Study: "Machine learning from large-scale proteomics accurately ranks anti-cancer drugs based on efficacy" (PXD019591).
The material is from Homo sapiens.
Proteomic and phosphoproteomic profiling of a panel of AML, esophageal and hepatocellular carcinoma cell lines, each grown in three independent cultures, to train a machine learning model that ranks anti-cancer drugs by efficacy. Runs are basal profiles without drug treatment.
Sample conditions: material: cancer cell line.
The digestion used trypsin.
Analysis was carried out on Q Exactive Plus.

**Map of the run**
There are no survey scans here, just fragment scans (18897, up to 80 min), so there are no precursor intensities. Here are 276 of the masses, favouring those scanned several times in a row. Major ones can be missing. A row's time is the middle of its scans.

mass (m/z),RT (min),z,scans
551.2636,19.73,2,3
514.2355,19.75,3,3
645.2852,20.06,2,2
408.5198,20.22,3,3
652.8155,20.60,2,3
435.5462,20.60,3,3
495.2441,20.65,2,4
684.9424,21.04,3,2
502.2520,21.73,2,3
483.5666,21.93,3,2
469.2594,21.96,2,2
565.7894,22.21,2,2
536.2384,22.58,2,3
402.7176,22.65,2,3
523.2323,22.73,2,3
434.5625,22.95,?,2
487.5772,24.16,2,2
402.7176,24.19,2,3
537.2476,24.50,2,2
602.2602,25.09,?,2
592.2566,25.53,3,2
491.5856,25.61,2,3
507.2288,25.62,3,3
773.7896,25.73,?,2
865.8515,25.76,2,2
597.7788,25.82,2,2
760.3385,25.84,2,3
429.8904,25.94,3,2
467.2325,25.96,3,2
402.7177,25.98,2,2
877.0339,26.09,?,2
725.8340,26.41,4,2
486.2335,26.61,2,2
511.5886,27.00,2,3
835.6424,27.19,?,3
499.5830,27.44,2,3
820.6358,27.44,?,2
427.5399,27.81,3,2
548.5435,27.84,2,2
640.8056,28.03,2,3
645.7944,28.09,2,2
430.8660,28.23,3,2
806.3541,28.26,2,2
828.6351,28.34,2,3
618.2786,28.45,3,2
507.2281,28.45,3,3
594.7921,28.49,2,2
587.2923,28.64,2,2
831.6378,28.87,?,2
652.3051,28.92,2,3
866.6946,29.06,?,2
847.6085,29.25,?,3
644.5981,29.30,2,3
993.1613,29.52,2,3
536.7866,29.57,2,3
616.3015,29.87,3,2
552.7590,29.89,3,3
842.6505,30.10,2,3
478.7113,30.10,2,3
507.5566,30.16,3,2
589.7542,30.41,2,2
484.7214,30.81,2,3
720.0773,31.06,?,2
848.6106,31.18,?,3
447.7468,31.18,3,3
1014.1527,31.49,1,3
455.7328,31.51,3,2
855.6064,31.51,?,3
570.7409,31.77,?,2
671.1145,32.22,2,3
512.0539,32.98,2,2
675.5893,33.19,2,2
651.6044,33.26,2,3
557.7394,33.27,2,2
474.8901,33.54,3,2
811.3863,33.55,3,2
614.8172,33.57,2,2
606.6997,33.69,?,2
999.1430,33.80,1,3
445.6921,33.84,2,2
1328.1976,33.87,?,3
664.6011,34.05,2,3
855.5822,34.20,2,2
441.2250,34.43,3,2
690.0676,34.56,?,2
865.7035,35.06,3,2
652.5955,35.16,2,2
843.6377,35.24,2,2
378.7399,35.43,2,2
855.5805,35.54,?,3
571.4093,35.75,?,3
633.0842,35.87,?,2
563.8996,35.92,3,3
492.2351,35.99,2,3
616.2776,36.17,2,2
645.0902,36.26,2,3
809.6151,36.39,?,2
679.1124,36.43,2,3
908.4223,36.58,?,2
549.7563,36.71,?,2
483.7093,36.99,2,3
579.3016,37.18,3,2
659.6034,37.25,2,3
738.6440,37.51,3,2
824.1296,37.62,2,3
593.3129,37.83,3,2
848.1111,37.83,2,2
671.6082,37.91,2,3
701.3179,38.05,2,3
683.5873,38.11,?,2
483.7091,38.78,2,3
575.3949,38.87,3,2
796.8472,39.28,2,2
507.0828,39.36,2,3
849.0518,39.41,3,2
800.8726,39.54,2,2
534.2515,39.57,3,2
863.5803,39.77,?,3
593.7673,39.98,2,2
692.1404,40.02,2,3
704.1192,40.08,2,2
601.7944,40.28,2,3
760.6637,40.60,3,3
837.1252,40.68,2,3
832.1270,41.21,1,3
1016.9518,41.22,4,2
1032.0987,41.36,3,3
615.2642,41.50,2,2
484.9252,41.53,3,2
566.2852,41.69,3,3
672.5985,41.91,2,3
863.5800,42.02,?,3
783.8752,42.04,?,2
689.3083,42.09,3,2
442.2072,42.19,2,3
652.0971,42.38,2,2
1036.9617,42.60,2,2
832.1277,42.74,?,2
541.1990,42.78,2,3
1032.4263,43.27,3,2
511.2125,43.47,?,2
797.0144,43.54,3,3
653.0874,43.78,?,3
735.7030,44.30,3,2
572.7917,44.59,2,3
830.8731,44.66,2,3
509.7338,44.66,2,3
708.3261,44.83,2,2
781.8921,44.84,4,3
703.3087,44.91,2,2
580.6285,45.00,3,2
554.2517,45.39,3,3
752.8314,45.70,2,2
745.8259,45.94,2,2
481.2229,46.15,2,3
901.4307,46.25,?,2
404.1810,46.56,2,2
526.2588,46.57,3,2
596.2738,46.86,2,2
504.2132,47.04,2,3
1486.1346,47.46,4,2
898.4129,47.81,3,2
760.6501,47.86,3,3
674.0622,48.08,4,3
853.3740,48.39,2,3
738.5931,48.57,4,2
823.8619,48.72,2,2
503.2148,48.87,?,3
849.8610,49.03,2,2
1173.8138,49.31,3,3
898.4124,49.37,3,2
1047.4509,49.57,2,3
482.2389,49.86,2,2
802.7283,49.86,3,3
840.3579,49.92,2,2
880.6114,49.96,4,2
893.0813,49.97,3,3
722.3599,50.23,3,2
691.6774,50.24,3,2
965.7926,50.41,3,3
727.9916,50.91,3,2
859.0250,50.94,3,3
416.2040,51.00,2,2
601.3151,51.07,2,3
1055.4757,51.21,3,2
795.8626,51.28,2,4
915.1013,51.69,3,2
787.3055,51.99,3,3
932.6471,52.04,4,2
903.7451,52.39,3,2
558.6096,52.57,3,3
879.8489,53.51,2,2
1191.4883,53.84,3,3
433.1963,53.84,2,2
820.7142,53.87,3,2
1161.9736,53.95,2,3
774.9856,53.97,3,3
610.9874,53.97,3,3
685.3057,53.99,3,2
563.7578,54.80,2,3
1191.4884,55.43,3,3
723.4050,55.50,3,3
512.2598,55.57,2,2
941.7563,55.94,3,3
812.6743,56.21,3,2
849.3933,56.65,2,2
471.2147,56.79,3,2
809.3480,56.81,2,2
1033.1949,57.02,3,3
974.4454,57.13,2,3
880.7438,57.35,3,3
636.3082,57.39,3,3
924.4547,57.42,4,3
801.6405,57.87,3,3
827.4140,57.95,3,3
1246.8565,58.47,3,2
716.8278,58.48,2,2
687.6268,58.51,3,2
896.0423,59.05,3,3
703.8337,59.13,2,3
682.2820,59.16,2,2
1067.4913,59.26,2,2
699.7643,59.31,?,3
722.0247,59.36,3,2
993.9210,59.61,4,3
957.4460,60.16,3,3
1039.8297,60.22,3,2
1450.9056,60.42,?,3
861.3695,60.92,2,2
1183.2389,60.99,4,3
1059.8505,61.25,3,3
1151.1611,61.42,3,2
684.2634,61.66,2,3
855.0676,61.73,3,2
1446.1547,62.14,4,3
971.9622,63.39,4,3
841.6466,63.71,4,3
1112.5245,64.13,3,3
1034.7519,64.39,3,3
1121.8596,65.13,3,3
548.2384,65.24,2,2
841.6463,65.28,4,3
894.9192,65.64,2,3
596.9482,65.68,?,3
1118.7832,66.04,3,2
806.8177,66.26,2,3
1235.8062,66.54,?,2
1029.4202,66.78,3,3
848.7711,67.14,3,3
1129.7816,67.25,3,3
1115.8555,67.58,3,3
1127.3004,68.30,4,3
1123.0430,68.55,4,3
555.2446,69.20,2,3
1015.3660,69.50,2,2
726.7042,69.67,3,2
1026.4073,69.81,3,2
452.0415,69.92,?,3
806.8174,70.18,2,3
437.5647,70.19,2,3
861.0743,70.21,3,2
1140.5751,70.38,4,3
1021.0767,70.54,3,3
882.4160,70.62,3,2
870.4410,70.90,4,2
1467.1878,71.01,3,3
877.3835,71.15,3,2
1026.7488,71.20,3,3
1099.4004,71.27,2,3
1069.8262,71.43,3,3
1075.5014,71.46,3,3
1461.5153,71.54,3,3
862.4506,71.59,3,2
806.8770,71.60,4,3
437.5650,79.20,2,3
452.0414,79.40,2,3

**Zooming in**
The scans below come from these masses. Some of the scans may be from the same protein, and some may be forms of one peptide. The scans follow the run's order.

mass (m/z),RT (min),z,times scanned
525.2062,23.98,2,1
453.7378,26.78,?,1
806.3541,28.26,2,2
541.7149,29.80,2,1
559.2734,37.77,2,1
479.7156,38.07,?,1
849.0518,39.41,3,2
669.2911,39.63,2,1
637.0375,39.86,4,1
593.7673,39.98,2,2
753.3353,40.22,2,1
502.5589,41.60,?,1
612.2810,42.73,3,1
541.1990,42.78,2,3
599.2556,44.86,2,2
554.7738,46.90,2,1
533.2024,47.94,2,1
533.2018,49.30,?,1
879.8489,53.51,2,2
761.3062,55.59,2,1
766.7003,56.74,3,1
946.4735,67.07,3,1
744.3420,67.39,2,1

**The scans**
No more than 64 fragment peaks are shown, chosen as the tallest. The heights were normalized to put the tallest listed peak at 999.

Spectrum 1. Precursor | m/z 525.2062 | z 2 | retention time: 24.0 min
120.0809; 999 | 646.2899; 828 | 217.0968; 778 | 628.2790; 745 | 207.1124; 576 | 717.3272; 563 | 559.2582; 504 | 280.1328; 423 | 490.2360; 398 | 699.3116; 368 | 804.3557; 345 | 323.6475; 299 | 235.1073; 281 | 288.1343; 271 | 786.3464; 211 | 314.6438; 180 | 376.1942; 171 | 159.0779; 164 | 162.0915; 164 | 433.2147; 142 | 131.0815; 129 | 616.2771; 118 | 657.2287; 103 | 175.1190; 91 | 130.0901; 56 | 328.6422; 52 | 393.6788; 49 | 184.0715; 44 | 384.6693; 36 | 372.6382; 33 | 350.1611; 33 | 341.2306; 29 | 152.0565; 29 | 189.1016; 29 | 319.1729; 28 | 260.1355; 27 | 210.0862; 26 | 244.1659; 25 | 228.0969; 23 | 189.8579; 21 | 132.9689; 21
Fragment assignments:
175.12 → y1 +R
319.17 → y3 +GS
376.19 → y4 +G
433.21 → y5 +G
490.24 → y6 +G
657.23 → y7 +S[+79.9663]
372.64 → y8^2+ +S
235.11 → b2 +FS
559.26 → y7-H3PO4
280.13 → y7-H3PO4^2+
646.29 → y8-H3PO4
323.65 → y8-H3PO4^2+
717.33 → y9-H3PO4
804.36 → y10-H3PO4
217.10 → b2-H2O
288.13 → b3-H2O
207.11 → a2
131.08 → SA-CO internal
159.08 → SA internal
120.08 → Imm-F
Leading candidate: FSASS[+79.9663]GGGGSR (near certain)
From: Eukaryotic translation initiation factor 4 gamma 2 (EIF4G2, P78344)

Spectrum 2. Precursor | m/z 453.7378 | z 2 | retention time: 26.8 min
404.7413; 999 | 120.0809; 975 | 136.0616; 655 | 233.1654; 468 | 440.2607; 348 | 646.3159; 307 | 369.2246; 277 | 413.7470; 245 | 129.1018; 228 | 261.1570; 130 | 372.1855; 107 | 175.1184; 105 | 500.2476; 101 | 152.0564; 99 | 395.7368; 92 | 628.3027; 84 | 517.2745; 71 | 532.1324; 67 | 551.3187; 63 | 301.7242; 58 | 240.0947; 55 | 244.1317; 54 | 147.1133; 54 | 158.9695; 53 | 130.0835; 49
Fragment assignments:
147.11 → y1 +K
517.27 → y4 +QQN
261.16 → b2 +FL
646.32 → b5 +EQQ
129.10 → y1-H2O
244.13 → y2-NH3
372.19 → b3-H2O
500.25 → b4-H2O
628.30 → b5-H2O
233.17 → a2
120.08 → Imm-F
Leading candidate: FLEQQNK (likely)
From: Keratin, type II cytoskeletal 6A (KRT6A, P02538) (or a close relative), a common contaminant, if the peptide is right

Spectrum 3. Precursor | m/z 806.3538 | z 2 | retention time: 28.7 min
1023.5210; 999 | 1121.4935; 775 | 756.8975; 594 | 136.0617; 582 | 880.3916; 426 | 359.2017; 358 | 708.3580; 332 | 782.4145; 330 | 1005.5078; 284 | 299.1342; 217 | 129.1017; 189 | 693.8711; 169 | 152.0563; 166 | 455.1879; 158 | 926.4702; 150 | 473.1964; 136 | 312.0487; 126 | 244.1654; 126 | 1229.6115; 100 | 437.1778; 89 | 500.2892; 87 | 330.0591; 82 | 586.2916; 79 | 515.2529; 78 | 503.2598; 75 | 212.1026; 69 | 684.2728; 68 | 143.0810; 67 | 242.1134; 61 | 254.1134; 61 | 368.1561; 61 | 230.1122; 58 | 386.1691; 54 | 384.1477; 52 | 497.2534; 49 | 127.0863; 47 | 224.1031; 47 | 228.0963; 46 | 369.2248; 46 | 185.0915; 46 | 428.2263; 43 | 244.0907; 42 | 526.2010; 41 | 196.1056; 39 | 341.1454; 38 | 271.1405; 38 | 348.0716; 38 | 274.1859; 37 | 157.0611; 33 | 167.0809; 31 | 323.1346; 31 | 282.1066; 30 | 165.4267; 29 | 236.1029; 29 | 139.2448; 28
Fragment assignments:
359.20 → y3 +PSR
526.20 → y4 +S[+79.9663]
684.27 → y6 +AS
880.39 → y8 +PV
1121.49 → y11 +PGS
143.08 → b2 +AA
230.11 → b3 +S
428.23 → y4-H3PO4
515.25 → y5-H3PO4
586.29 → y6-H3PO4
782.41 → y8-H3PO4
926.47 → y10-H3PO4
1023.52 → y11-H3PO4
212.10 → b3-H2O
299.13 → b4-H2O
386.17 → b5-H2O
473.20 → b6-H2O
167.08 → SP-H2O internal
185.09 → SP internal
224.10 → SPG-H2O internal
242.11 → SPG internal
Leading candidate: AASSSSPGSPVASS[+79.9663]PSR (near certain)
From: Golgi-specific brefeldin A-resistance guanine nucleotide exchange factor 1 (GBF1, Q92538)

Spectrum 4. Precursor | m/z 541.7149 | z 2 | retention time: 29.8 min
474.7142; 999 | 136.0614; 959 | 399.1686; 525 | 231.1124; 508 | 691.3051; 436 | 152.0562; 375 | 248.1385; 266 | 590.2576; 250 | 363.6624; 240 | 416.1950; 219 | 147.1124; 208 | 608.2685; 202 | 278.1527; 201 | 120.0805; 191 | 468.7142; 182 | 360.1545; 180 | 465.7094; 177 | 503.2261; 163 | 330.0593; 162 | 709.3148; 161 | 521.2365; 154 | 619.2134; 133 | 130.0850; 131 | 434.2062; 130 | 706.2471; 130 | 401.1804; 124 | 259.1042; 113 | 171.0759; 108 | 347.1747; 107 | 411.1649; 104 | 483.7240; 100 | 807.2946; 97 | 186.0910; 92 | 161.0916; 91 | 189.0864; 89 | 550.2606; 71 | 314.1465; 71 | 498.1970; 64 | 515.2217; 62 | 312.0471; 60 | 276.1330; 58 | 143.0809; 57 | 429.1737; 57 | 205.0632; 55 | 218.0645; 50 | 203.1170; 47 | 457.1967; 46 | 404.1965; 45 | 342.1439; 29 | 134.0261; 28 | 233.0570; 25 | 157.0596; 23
Fragment assignments:
147.11 → y1 +K
278.15 → y2 +M
619.21 → y5 +SSS[+79.9663]
706.25 → y6 +S
807.29 → y7 +T
276.13 → b2 +QF
130.09 → y1-NH3
347.17 → y3-H3PO4
434.21 → y4-H3PO4
521.24 → y5-H3PO4
608.27 → y6-H3PO4
709.31 → y7-H3PO4
259.10 → b2-NH3
360.15 → b3-NH3
248.14 → a2
120.08 → Imm-F
Leading candidate: QFTSSSS[+79.9663]MK (very likely) / QFTSSS[+79.9663]SMK (long shot)
The peaks do not settle the modification site.
From: Keratin, type I cytoskeletal 14 (KRT14, P02533) (or a close relative), a common contaminant

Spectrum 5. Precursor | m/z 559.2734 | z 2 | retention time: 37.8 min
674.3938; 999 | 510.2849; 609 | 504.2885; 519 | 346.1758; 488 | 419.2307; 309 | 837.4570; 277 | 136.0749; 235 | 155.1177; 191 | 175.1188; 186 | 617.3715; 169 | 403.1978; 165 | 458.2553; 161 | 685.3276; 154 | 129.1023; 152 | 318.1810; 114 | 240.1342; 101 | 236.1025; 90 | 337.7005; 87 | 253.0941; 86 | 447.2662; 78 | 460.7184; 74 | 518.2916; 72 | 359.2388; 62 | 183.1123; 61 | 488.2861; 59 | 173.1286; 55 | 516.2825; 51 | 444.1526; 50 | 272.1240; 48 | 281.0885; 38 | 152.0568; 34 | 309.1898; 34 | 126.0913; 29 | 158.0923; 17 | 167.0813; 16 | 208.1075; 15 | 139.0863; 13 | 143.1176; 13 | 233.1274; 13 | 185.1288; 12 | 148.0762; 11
Fragment assignments:
175.12 → y1 +R
447.27 → y4 +GSK
504.29 → y5 +G
617.37 → y6 +L
309.19 → y6^2+
674.39 → y7 +G
337.70 → y7^2+
837.46 → y8 +Y
419.23 → y8^2+
281.09 → b2 +S[+79.9663]L
444.15 → b3 +Y
158.09 → y1-NH3
183.11 → b2-H3PO4
346.18 → b3-H3PO4
403.20 → b4-H3PO4
516.28 → b5-H3PO4
253.09 → a2
510.28 → prec-H3PO4^2+
136.07 → Imm-Y
Leading candidate: S[+79.9663]LYGLGGSKR (near certain)
From: Keratin, type II cytoskeletal 6A (KRT6A, P02538) (or a close relative), a common contaminant

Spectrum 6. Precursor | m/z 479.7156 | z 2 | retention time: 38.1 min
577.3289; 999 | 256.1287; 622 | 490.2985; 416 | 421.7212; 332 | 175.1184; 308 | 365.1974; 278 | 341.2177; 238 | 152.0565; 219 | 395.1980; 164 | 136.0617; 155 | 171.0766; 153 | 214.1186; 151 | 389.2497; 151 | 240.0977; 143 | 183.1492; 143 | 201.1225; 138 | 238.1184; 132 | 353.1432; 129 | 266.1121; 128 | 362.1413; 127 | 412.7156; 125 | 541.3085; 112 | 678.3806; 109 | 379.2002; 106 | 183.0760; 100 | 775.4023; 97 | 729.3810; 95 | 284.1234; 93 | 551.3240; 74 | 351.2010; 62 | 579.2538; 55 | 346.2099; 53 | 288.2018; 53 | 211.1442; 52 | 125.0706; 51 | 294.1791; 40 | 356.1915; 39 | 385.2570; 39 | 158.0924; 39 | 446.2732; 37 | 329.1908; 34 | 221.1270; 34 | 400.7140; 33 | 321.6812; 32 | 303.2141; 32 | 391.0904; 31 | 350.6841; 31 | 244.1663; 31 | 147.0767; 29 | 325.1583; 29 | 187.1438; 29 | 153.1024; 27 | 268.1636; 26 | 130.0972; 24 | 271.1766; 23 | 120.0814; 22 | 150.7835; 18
Fragment assignments:
175.12 → y1 +R
288.20 → y2 +I
389.25 → y3 +T
490.30 → y4 +T
577.33 → y5 +S
678.38 → y6 +T
158.09 → y1-NH3
271.18 → y2-NH3
183.08 → b2-H3PO4
284.12 → b3-H3PO4
Leading candidate: [+42.0106]-AS[+79.9663]TSTTIR (near certain)
From: Keratin, type II cytoskeletal 6A (KRT6A, P02538) (or a close relative), a common contaminant

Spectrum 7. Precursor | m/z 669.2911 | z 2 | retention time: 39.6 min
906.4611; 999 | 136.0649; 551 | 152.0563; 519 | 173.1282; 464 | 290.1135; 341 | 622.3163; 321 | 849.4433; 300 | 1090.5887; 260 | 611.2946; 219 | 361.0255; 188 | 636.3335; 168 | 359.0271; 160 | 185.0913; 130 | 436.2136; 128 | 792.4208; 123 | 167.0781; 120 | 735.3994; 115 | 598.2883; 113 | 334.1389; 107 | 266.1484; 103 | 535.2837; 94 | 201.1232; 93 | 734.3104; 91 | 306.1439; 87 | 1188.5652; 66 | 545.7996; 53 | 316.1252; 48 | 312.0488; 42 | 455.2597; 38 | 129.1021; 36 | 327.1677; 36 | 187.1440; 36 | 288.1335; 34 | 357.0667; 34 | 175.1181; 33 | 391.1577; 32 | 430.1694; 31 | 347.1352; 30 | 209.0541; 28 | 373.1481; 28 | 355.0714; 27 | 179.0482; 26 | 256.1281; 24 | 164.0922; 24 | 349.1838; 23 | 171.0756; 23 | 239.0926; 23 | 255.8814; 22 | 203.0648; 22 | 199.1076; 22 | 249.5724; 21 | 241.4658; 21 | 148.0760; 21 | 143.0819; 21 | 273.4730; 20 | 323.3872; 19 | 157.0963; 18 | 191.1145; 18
Fragment assignments:
175.12 → y1 +R
349.18 → y3 +SS
436.21 → y4 +S
535.28 → y5 +V
622.32 → y6 +S
735.40 → y7 +L
792.42 → y8 +G
849.44 → y9 +G
906.46 → y10 +G
171.08 → b2-H3PO4
334.14 → b3-H3PO4
391.16 → b4-H3PO4
Leading candidate: S[+79.9663]TYGGGLSVSSSR (likely) / ST[+79.9663]YGGGLSVSSSR (long shot)
The peaks do not settle the modification site.
From: Keratin, type I cytoskeletal 14 (KRT14, P02533) (or a close relative), a common contaminant

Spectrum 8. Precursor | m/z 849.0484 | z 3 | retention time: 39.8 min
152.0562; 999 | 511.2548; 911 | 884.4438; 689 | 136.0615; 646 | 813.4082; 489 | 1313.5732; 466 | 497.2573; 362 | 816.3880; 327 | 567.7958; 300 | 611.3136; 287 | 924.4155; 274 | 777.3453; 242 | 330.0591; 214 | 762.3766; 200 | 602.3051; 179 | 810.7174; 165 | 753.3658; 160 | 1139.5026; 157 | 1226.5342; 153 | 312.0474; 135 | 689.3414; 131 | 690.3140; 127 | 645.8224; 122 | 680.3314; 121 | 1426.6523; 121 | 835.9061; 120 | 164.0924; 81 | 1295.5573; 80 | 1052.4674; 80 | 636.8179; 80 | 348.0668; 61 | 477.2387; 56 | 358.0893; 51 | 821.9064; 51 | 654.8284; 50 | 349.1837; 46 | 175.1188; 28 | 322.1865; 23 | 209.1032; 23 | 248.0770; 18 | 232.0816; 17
Fragment assignments:
175.12 → y1 +R
349.18 → y3 +SS
477.24 → y4 +Q
813.41 → b7
884.44 → b8 +A
511.25 → b9^2+ +H
567.80 → b10^2+ +L
611.31 → b11^2+ +S
654.83 → b12^2+ +S
762.38 → b14^2+ +SQ
835.91 → b15^2+ +F
690.31 → y7-H3PO4
777.35 → y8-H3PO4
924.42 → y9-H3PO4
1052.47 → y10-H3PO4
1139.50 → y11-H3PO4
1226.53 → y12-H3PO4
1313.57 → y13-H3PO4
1426.65 → y14-H3PO4
602.31 → b11-H2O^2+
645.82 → b12-H2O^2+
689.34 → b13-H2O^2+
753.37 → b14-H2O^2+
816.39 → prec-H3PO4^3+
209.10 → AH internal
322.19 → AHL internal
Leading candidate: RLLEGEDAHLSSSQFSSGS[+79.9663]QSSR (toss-up) / RLLEGEDAHLSSSQFSS[+79.9663]GSQSSR (long shot)
The peaks do not settle the modification site.
From: Keratin, type I cytoskeletal 14 (KRT14, P02533) (or a close relative), a common contaminant

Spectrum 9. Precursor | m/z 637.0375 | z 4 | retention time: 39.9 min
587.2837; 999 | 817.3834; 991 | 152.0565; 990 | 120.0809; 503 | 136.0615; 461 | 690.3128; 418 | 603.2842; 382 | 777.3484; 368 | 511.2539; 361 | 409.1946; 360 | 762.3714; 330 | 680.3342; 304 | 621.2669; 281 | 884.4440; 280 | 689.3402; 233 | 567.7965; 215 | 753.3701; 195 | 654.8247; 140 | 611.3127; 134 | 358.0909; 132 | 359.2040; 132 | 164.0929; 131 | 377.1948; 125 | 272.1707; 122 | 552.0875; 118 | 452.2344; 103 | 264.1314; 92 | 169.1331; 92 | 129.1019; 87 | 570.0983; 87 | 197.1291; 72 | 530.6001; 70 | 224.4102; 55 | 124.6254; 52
Fragment assignments:
884.44 → b8
511.25 → b9^2+ +H
567.80 → b10^2+ +L
611.31 → b11^2+ +S
654.82 → b12^2+ +S
762.37 → b14^2+ +SQ
603.28 → y6-H3PO4
690.31 → y7-H3PO4
777.35 → y8-H3PO4
689.34 → b13-H2O^2+
753.37 → b14-H2O^2+
120.08 → Imm-F
Leading candidate: RLLEGEDAHLSSSQFSSGSQSS[+79.9663]R (long shot) / RLLEGEDAHLSSSQFSSGSQS[+79.9663]SR (long shot) / RLLEGEDAHLSSSQFSSGS[+79.9663]QSSR (long shot)
The peaks do not settle the modification site.
From: Keratin, type I cytoskeletal 14 (KRT14, P02533) (or a close relative), a common contaminant

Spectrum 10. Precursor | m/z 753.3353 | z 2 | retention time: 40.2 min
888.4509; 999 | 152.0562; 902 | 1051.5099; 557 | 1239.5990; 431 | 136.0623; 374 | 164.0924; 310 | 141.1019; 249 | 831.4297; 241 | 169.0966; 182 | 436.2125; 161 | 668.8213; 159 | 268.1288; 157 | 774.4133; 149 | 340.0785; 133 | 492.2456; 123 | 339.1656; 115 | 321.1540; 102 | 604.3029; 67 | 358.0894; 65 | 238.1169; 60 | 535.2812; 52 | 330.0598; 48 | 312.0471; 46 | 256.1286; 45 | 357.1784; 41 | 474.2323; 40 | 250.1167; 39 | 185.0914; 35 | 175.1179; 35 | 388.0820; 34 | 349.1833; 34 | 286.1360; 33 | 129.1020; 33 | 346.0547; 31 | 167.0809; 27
Fragment assignments:
175.12 → y1 +R
349.18 → y3 +SS
436.21 → y4 +S
535.28 → y5 +V
169.10 → b2 +AP
256.13 → b3 +S
357.18 → b4 +T
604.30 → y6-H3PO4
774.41 → y8-H3PO4
831.43 → y9-H3PO4
888.45 → y10-H3PO4
1051.51 → y11-H3PO4
1239.60 → y13-H3PO4
668.82 → y14-H3PO4^2+
238.12 → b3-H2O
339.17 → b4-H2O
141.10 → a2
167.08 → PS-H2O internal
185.09 → PS internal
Leading candidate: APSTYGGGLS[+79.9663]VSSSR (near certain)
From: Keratin, type I cytoskeletal 14 (KRT14, P02533) (or a close relative), a common contaminant

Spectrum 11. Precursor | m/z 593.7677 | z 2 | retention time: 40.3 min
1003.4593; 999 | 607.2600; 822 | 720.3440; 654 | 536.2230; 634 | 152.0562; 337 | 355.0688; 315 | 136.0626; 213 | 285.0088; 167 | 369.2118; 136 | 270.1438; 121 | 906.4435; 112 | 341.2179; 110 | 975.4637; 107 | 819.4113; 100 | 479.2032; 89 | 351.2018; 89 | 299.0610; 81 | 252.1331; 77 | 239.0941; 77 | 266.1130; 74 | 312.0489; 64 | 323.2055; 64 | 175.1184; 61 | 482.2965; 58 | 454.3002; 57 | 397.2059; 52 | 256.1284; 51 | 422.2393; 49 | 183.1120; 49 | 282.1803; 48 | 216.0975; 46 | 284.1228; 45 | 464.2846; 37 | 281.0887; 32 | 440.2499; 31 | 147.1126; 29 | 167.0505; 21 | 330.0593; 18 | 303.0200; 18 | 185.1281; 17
Fragment assignments:
175.12 → y1 +R
479.20 → y4 +GSC[+57.0215]
536.22 → y5 +G
607.26 → y6 +A
720.34 → y7 +L
819.41 → y8 +V
906.44 → y9 +S
281.09 → b2 +IS[+79.9663]
975.46 → y10-H3PO4
183.11 → b2-H3PO4
270.14 → b3-H3PO4
369.21 → b4-H3PO4
482.30 → b5-H3PO4
185.13 → LA internal
341.22 → VLAG internal
Leading candidate: IS[+79.9663]SVLAGGSC[+57.0215]R (near certain)
From: Keratin, type I cytoskeletal 14 (KRT14, P02533) (or a close relative), a common contaminant

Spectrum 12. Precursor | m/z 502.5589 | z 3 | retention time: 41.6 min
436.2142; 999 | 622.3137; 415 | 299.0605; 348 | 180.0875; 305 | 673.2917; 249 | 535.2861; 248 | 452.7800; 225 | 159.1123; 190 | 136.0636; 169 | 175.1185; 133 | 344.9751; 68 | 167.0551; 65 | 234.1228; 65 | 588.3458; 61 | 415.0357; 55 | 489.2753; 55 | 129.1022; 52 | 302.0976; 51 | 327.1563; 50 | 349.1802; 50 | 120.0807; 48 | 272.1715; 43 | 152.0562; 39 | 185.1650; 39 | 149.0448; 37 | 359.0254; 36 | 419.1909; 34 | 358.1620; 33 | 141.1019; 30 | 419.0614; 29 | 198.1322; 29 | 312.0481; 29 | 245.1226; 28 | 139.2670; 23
Fragment assignments:
175.12 → y1 +R
349.18 → y3 +SS
436.21 → y4 +S
535.29 → y5 +V
622.31 → y6 +S
245.12 → y2-NH3
419.19 → y4-NH3
673.29 → b8-H3PO4
141.10 → a2
Leading candidate: APS[+79.9663]TYGGGLSVSSSR (toss-up) / APST[+79.9663]YGGGLSVSSSR (long shot)
The peaks do not settle the modification site.
From: Keratin, type I cytoskeletal 14 (KRT14, P02533) (or a close relative), a common contaminant

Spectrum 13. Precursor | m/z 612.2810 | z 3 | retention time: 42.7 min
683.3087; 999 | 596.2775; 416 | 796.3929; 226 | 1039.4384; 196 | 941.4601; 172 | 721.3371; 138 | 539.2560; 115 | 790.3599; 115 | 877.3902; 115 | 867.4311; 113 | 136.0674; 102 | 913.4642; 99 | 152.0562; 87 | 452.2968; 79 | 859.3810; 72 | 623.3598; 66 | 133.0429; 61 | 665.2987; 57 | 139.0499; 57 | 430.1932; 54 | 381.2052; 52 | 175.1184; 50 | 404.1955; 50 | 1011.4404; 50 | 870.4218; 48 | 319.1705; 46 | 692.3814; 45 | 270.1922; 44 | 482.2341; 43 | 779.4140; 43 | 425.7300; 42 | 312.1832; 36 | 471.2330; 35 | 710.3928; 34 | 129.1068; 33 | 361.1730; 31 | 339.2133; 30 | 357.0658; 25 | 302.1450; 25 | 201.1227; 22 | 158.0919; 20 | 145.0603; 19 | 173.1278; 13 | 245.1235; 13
Fragment assignments:
175.12 → y1 +R
319.17 → y3 +GS
482.23 → y4 +Y
539.26 → y5 +G
596.28 → y6 +G
683.31 → y7 +S
796.39 → y8 +I
867.43 → y9 +A
270.19 → b2 +RI
721.34 → b7
361.17 → b7^2+
1039.44 → b10 +SC[+57.0215]A
158.09 → y1-NH3
245.12 → y2-NH3
302.15 → y3-NH3
665.30 → y7-H2O
339.21 → b3-H3PO4
452.30 → b4-H3PO4
623.36 → b7-H3PO4
312.18 → b7-H3PO4^2+
710.39 → b8-H3PO4
790.36 → b8-H2O
870.42 → b9-H3PO4
941.46 → b10-H3PO4
471.23 → b10-H3PO4^2+
1011.44 → a10
145.06 → GS internal
173.13 → IS-CO internal
201.12 → IS internal
133.04 → Imm-C(cam)
Leading candidate: RIS[+79.9663]IGGGSC[+57.0215]AISGGYGSR (near certain)
From: Keratin, type II cytoskeletal 6A (KRT6A, P02538) (or a close relative), a common contaminant

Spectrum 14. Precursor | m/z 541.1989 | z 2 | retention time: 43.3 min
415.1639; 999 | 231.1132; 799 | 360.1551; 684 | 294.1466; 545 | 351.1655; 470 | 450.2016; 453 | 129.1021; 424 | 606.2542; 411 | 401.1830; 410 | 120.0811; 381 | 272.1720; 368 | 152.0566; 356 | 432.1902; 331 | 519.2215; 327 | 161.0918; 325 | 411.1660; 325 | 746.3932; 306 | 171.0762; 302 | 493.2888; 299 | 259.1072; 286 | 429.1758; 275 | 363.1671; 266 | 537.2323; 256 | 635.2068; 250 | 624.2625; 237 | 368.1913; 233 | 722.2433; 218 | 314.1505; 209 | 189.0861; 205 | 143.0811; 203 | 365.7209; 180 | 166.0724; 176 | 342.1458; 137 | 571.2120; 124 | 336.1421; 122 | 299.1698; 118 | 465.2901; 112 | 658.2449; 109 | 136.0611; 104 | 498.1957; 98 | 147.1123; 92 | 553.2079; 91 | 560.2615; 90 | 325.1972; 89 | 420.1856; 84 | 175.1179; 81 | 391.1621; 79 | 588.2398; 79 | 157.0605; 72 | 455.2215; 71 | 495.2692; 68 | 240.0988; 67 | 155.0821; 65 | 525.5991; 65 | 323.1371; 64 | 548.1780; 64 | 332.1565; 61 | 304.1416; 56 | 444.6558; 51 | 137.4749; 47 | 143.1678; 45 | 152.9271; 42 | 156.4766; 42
Fragment assignments:
147.11 → y1 +K
294.15 → y2 +M[+15.9949]
548.18 → y4 +SS[+79.9663]
635.21 → y5 +S
722.24 → y6 +S
259.11 → b2 +[-17.0265]-QF
360.16 → b3 +T
129.10 → y1-H2O
363.17 → y3-H3PO4
450.20 → y4-H3PO4
537.23 → y5-H3PO4
571.21 → y5-CH4SO
624.26 → y6-H3PO4
658.24 → y6-CH4SO
342.15 → b3-H2O
429.18 → b4-H2O
231.11 → a2
332.16 → a3
120.08 → Imm-F
Leading candidate: [-17.0265]-QFTSSSS[+79.9663]M[+15.9949]K (very likely)
From: Keratin, type I cytoskeletal 14 (KRT14, P02533) (or a close relative), a common contaminant

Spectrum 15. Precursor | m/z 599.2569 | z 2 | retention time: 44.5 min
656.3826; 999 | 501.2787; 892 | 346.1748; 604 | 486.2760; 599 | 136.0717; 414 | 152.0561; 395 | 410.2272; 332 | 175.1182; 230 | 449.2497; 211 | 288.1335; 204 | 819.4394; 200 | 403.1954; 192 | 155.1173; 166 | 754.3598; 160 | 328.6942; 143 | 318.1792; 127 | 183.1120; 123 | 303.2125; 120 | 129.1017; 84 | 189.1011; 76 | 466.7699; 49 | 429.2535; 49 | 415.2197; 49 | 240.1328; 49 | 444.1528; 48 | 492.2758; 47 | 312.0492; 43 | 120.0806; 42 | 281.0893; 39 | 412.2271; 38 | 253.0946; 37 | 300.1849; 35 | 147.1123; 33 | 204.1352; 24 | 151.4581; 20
Compared with scan 5, this peptide measures about 79.97 Da heavier. The peaks in common include scan 5's b2, b3 and y1. Shifted by that mass: scan 5's y7 to 754.36.
Fragment assignments:
175.12 → y1 +R
303.21 → y2 +K
754.36 → y7
281.09 → b2 +S[+79.9663]L
444.15 → b3 +Y
429.25 → y4-H3PO4
486.28 → y5-H3PO4
300.18 → y6-H3PO4^2+
656.38 → y7-H3PO4
328.69 → y7-H3PO4^2+
819.44 → y8-H3PO4
410.23 → y8-H3PO4^2+
466.77 → y9-H3PO4^2+
183.11 → b2-H3PO4
346.17 → b3-H3PO4
403.20 → b4-H3PO4
253.09 → a2
Leading candidate: S[+79.9663]LYGLGGS[+79.9663]KR (near certain)
From: Keratin, type II cytoskeletal 6A (KRT6A, P02538) (or a close relative), a common contaminant

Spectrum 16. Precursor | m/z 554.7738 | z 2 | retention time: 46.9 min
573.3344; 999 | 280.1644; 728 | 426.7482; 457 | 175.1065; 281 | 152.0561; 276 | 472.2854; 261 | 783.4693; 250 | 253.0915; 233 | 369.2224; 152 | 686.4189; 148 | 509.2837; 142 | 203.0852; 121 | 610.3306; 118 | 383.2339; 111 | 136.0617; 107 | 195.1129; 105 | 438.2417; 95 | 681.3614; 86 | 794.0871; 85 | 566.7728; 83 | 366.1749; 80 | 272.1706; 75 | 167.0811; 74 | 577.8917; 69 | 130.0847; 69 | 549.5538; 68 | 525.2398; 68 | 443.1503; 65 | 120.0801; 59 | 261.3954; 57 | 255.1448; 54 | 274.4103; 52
Fragment assignments:
272.17 → y2 +PR
472.29 → y4 +SL
573.33 → y5 +T
686.42 → y6 +L
783.47 → y7 +P
255.14 → y2-NH3
383.23 → y7-H2O^2+
426.75 → y8-H3PO4^2+
Leading candidate: SAS[+79.9663]PLTSLPR (very likely)
From: Chromodomain-helicase-DNA-binding protein 9 (CHD9, Q3L8U1)

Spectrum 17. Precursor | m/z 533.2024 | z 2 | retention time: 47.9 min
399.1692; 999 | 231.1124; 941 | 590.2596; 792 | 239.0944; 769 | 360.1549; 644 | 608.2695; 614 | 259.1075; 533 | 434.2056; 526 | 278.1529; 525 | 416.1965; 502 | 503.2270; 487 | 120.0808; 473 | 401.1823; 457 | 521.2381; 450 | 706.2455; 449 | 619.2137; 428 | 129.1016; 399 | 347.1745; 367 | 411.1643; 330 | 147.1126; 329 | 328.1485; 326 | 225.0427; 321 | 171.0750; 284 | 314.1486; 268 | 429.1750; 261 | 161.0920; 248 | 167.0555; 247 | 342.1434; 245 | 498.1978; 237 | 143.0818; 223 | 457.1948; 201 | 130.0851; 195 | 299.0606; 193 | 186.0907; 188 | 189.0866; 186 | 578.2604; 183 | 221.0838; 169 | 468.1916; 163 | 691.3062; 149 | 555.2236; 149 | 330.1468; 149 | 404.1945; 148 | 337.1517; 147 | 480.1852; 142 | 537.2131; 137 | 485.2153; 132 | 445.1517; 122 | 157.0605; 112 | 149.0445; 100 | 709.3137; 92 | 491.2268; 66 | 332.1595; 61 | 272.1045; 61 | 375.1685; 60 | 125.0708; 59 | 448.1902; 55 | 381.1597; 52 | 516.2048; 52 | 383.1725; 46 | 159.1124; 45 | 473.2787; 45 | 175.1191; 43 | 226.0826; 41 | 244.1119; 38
Compared with scan 14, this peptide measures about 15.99 Da lighter. Shared peaks include scan 14's b2, b3 and y1. Shifted by that mass: scan 14's y2 to 278.15, y5 to 619.21, y6 to 706.25.
Fragment assignments:
147.11 → y1 +K
278.15 → y2 +M
445.15 → y3 +S[+79.9663]
619.21 → y5 +SS
706.25 → y6 +S
259.11 → b2 +[-17.0265]-QF
360.15 → b3 +T
129.10 → y1-H2O
130.09 → y1-NH3
347.17 → y3-H3PO4
434.21 → y4-H3PO4
521.24 → y5-H3PO4
608.27 → y6-H3PO4
709.31 → y7-H3PO4
342.14 → b3-H2O
429.18 → b4-H2O
516.20 → b5-H2O
231.11 → a2
332.16 → a3
161.09 → TS-CO internal
171.08 → TS-H2O internal
189.09 → TS internal
120.08 → Imm-F
Leading candidate: [-17.0265]-QFTSSSS[+79.9663]MK (near certain)
From: Keratin, type I cytoskeletal 14 (KRT14, P02533) (or a close relative), a common contaminant

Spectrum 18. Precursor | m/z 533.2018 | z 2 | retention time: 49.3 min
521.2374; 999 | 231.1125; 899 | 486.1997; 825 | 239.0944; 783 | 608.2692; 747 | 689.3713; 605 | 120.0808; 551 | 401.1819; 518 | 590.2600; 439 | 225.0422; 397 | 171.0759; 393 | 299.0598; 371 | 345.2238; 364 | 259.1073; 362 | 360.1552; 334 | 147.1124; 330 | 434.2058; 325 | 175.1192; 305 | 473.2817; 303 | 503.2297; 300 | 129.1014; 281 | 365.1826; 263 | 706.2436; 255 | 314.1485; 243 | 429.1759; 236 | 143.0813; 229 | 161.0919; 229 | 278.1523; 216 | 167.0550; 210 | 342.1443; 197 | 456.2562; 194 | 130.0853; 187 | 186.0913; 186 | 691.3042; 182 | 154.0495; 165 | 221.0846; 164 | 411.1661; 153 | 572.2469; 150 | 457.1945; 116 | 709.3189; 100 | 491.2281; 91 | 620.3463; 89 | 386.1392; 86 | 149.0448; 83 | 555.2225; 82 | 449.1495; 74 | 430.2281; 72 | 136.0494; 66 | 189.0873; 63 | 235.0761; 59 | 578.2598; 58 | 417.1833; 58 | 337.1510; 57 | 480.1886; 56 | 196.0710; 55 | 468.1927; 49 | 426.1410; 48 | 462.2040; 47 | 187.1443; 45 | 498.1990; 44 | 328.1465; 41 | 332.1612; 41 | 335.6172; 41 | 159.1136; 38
Same precursor as scan 17. A modification may sit on another residue here, which would move the fragments between the two sites. Shared peaks include that scan's b2, b3, y1, y2 and y6.
Fragment assignments:
147.11 → y1 +K
278.15 → y2 +M
365.18 → y3 +S
706.24 → y6 +SSS[+79.9663]
259.11 → b2 +[-17.0265]-QF
360.16 → b3 +T
129.10 → y1-H2O
130.09 → y1-NH3
434.21 → y4-H3PO4
521.24 → y5-H3PO4
608.27 → y6-H3PO4
709.32 → y7-H3PO4
342.14 → b3-H2O
429.18 → b4-H2O
231.11 → a2
332.16 → a3
120.08 → Imm-F
Leading candidate: [-17.0265]-QFTSSS[+79.9663]SMK (likely) / [-17.0265]-QFTSS[+79.9663]SSMK (long shot)
The peaks do not settle the modification site.
From: Keratin, type I cytoskeletal 14 (KRT14, P02533) (or a close relative), a common contaminant

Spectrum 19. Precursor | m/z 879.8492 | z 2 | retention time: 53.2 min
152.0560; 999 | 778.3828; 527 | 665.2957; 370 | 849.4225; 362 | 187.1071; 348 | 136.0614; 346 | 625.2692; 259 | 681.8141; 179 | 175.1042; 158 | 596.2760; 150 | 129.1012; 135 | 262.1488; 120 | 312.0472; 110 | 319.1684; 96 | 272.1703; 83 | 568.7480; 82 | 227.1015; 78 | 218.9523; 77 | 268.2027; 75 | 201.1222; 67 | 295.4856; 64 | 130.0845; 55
Fragment assignments:
262.15 → y2 +SR
319.17 → y3 +G
596.28 → y6 +GGY
201.12 → b2 +IS
665.30 → y7-H3PO4
778.38 → y8-H3PO4
849.42 → y9-H3PO4
Leading candidate: ISIGGGS[+79.9663]C[+57.0215]AIS[+79.9663]GGYGSR (toss-up) / IS[+79.9663]IGGGSC[+57.0215]AIS[+79.9663]GGYGSR (toss-up)
The peaks do not settle the modification site.
From: Keratin, type II cytoskeletal 6A (KRT6A, P02538) (or a close relative), a common contaminant

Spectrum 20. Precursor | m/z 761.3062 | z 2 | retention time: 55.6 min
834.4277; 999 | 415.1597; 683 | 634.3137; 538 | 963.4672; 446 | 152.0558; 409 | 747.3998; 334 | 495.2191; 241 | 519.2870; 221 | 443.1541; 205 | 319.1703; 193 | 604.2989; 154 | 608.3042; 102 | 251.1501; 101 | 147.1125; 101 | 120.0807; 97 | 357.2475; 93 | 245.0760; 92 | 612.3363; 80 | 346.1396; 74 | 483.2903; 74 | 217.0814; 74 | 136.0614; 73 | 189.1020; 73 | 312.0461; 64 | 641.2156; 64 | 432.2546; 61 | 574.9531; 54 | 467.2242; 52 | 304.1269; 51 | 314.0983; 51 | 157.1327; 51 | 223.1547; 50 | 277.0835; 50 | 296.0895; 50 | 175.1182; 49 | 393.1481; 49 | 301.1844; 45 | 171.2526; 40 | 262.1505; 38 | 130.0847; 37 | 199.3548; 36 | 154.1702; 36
Fragment assignments:
175.12 → y1 +R
262.15 → y2 +S
319.17 → y3 +G
432.25 → y4 +L
519.29 → y5 +S
634.31 → y6 +D
747.40 → y7 +L
834.43 → y8 +S
963.47 → y9 +E
245.08 → b2 +ED
314.10 → b3-H3PO4
217.08 → a2
120.08 → Imm-F
Leading candidate: EDS[+79.9663]FESLDSLGSR (near certain)
From: LIM domain only protein 7 (LMO7, Q8WWI1)

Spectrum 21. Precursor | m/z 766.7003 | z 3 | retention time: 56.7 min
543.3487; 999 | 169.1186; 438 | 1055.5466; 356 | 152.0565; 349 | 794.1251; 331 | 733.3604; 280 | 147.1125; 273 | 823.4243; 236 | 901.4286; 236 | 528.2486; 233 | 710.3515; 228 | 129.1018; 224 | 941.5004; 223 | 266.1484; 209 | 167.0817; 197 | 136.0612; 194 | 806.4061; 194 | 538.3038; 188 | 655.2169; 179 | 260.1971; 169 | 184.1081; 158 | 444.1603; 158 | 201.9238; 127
Fragment assignments:
147.11 → y1 +K
260.20 → y2 +L
543.35 → y5 +PSV
710.35 → y6 +S[+79.9663]
733.36 → b7
901.43 → b9 +PA
129.10 → y1-H2O
941.50 → y10-H3PO4
1055.55 → y11-H3PO4
528.25 → b5-NH3
Leading candidate: QMLATTSPALMNGSGQS[+79.9663]PSVLK (very likely)
From: Dedicator of cytokinesis protein 9 (DOCK9, Q9BZ29)

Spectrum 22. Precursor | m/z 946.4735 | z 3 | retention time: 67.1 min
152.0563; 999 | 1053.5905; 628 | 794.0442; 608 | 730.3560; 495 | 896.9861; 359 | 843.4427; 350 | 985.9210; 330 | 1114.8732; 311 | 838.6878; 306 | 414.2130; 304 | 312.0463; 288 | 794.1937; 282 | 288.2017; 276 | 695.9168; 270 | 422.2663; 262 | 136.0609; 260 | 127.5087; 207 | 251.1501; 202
Fragment assignments:
730.36 → y6
843.44 → y7 +L
1053.59 → y9 +PL
251.15 → b2 +LH
414.21 → b3 +Y
Leading candidate: LHYTPPLQS[+79.9663]PIIDNDPLLGQSPWR (long shot) / LHYT[+79.9663]PPLQSPIIDNDPLLGQSPWR (long shot)
The peaks do not settle the modification site.
From: Protein lin-9 homolog (LIN9, Q5TKA1), if the peptide is right

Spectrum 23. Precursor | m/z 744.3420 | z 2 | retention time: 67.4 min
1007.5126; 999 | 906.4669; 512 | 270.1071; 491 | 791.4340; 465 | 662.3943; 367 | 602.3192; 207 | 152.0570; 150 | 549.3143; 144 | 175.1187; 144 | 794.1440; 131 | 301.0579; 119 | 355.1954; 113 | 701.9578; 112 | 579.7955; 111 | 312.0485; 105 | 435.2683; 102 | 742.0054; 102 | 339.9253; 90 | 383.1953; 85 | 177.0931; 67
Fragment assignments:
175.12 → y1 +R
435.27 → y3 +FL
549.31 → y4 +N
662.39 → y5 +I
791.43 → y6 +E
906.47 → y7 +D
1007.51 → y8 +T
602.32 → y10-H3PO4^2+
270.11 → b3-H3PO4
383.20 → b4-H3PO4
Leading candidate: ADT[+79.9663]LTDEINFLR (near certain)
From: Keratin, type II cytoskeletal 6A (KRT6A, P02538) (or a close relative), a common contaminant

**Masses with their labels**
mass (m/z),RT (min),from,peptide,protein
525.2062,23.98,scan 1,FSASS[+79.9663]GGGGSR,EIF4G2
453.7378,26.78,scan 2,FLEQQNK (uncertain),"KRT6A (or a close relative), a contaminant, if the peptide is right"
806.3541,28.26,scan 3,AASSSSPGSPVASS[+79.9663]PSR,GBF1
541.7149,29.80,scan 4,QFTSSSS[+79.9663]MK (site uncertain),"KRT14 (or a close relative), a contaminant"
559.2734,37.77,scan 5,S[+79.9663]LYGLGGSKR,"KRT6A (or a close relative), a contaminant"
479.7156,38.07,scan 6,[+42.0106]-AS[+79.9663]TSTTIR,"KRT6A (or a close relative), a contaminant"
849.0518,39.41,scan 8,RLLEGEDAHLSSSQFSSGS[+79.9663]QSSR (site uncertain),"KRT14 (or a close relative), a contaminant"
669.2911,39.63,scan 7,S[+79.9663]TYGGGLSVSSSR (site uncertain),"KRT14 (or a close relative), a contaminant"
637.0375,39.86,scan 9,RLLEGEDAHLSSSQFSSGSQSS[+79.9663]R (site uncertain),"KRT14 (or a close relative), a contaminant"
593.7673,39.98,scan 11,IS[+79.9663]SVLAGGSC[+57.0215]R,"KRT14 (or a close relative), a contaminant"
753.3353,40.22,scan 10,APSTYGGGLS[+79.9663]VSSSR,"KRT14 (or a close relative), a contaminant"
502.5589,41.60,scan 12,APS[+79.9663]TYGGGLSVSSSR (site uncertain),"KRT14 (or a close relative), a contaminant"
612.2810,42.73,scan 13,RIS[+79.9663]IGGGSC[+57.0215]AISGGYGSR,"KRT6A (or a close relative), a contaminant"
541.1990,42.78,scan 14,[-17.0265]-QFTSSSS[+79.9663]M[+15.9949]K,"KRT14 (or a close relative), a contaminant"
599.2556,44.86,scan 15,S[+79.9663]LYGLGGS[+79.9663]KR,"KRT6A (or a close relative), a contaminant"
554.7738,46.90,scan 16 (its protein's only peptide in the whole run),SAS[+79.9663]PLTSLPR,CHD9 (rests on one peptide)
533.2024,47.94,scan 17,[-17.0265]-QFTSSSS[+79.9663]MK,"KRT14 (or a close relative), a contaminant"
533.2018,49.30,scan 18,[-17.0265]-QFTSSS[+79.9663]SMK (site uncertain),"KRT14 (or a close relative), a contaminant"
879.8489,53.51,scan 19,ISIGGGS[+79.9663]C[+57.0215]AIS[+79.9663]GGYGSR (site uncertain),"KRT6A (or a close relative), a contaminant"
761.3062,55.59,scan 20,EDS[+79.9663]FESLDSLGSR,LMO7
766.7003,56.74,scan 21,QMLATTSPALMNGSGQS[+79.9663]PSVLK,DOCK9
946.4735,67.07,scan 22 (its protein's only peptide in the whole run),LHYTPPLQS[+79.9663]PIIDNDPLLGQSPWR (only a guess),"LIN9, if the peptide is right (rests on one peptide)"
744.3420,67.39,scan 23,ADT[+79.9663]LTDEINFLR,"KRT6A (or a close relative), a contaminant"

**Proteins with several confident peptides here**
- Scans 4, 7, 8, 9, 10, 11, 12, 14, 17 and 18: 5 peptides of Keratin, type I cytoskeletal 14 (KRT14, P02533), a common contaminant. These scans cover residues 7-15, 31-56 and 417-439 of its 472 residues. 2 of the peptides could also come from a close relative.
- Scans 5, 6, 13, 15, 19 and 23: 5 peptides of Keratin, type II cytoskeletal 6A (KRT6A, P02538), a common contaminant. These scans cover residues 2-9, 60-86 and 288-299 of its 564 residues. Each could also come from a close relative. Scan 2 may belong here too.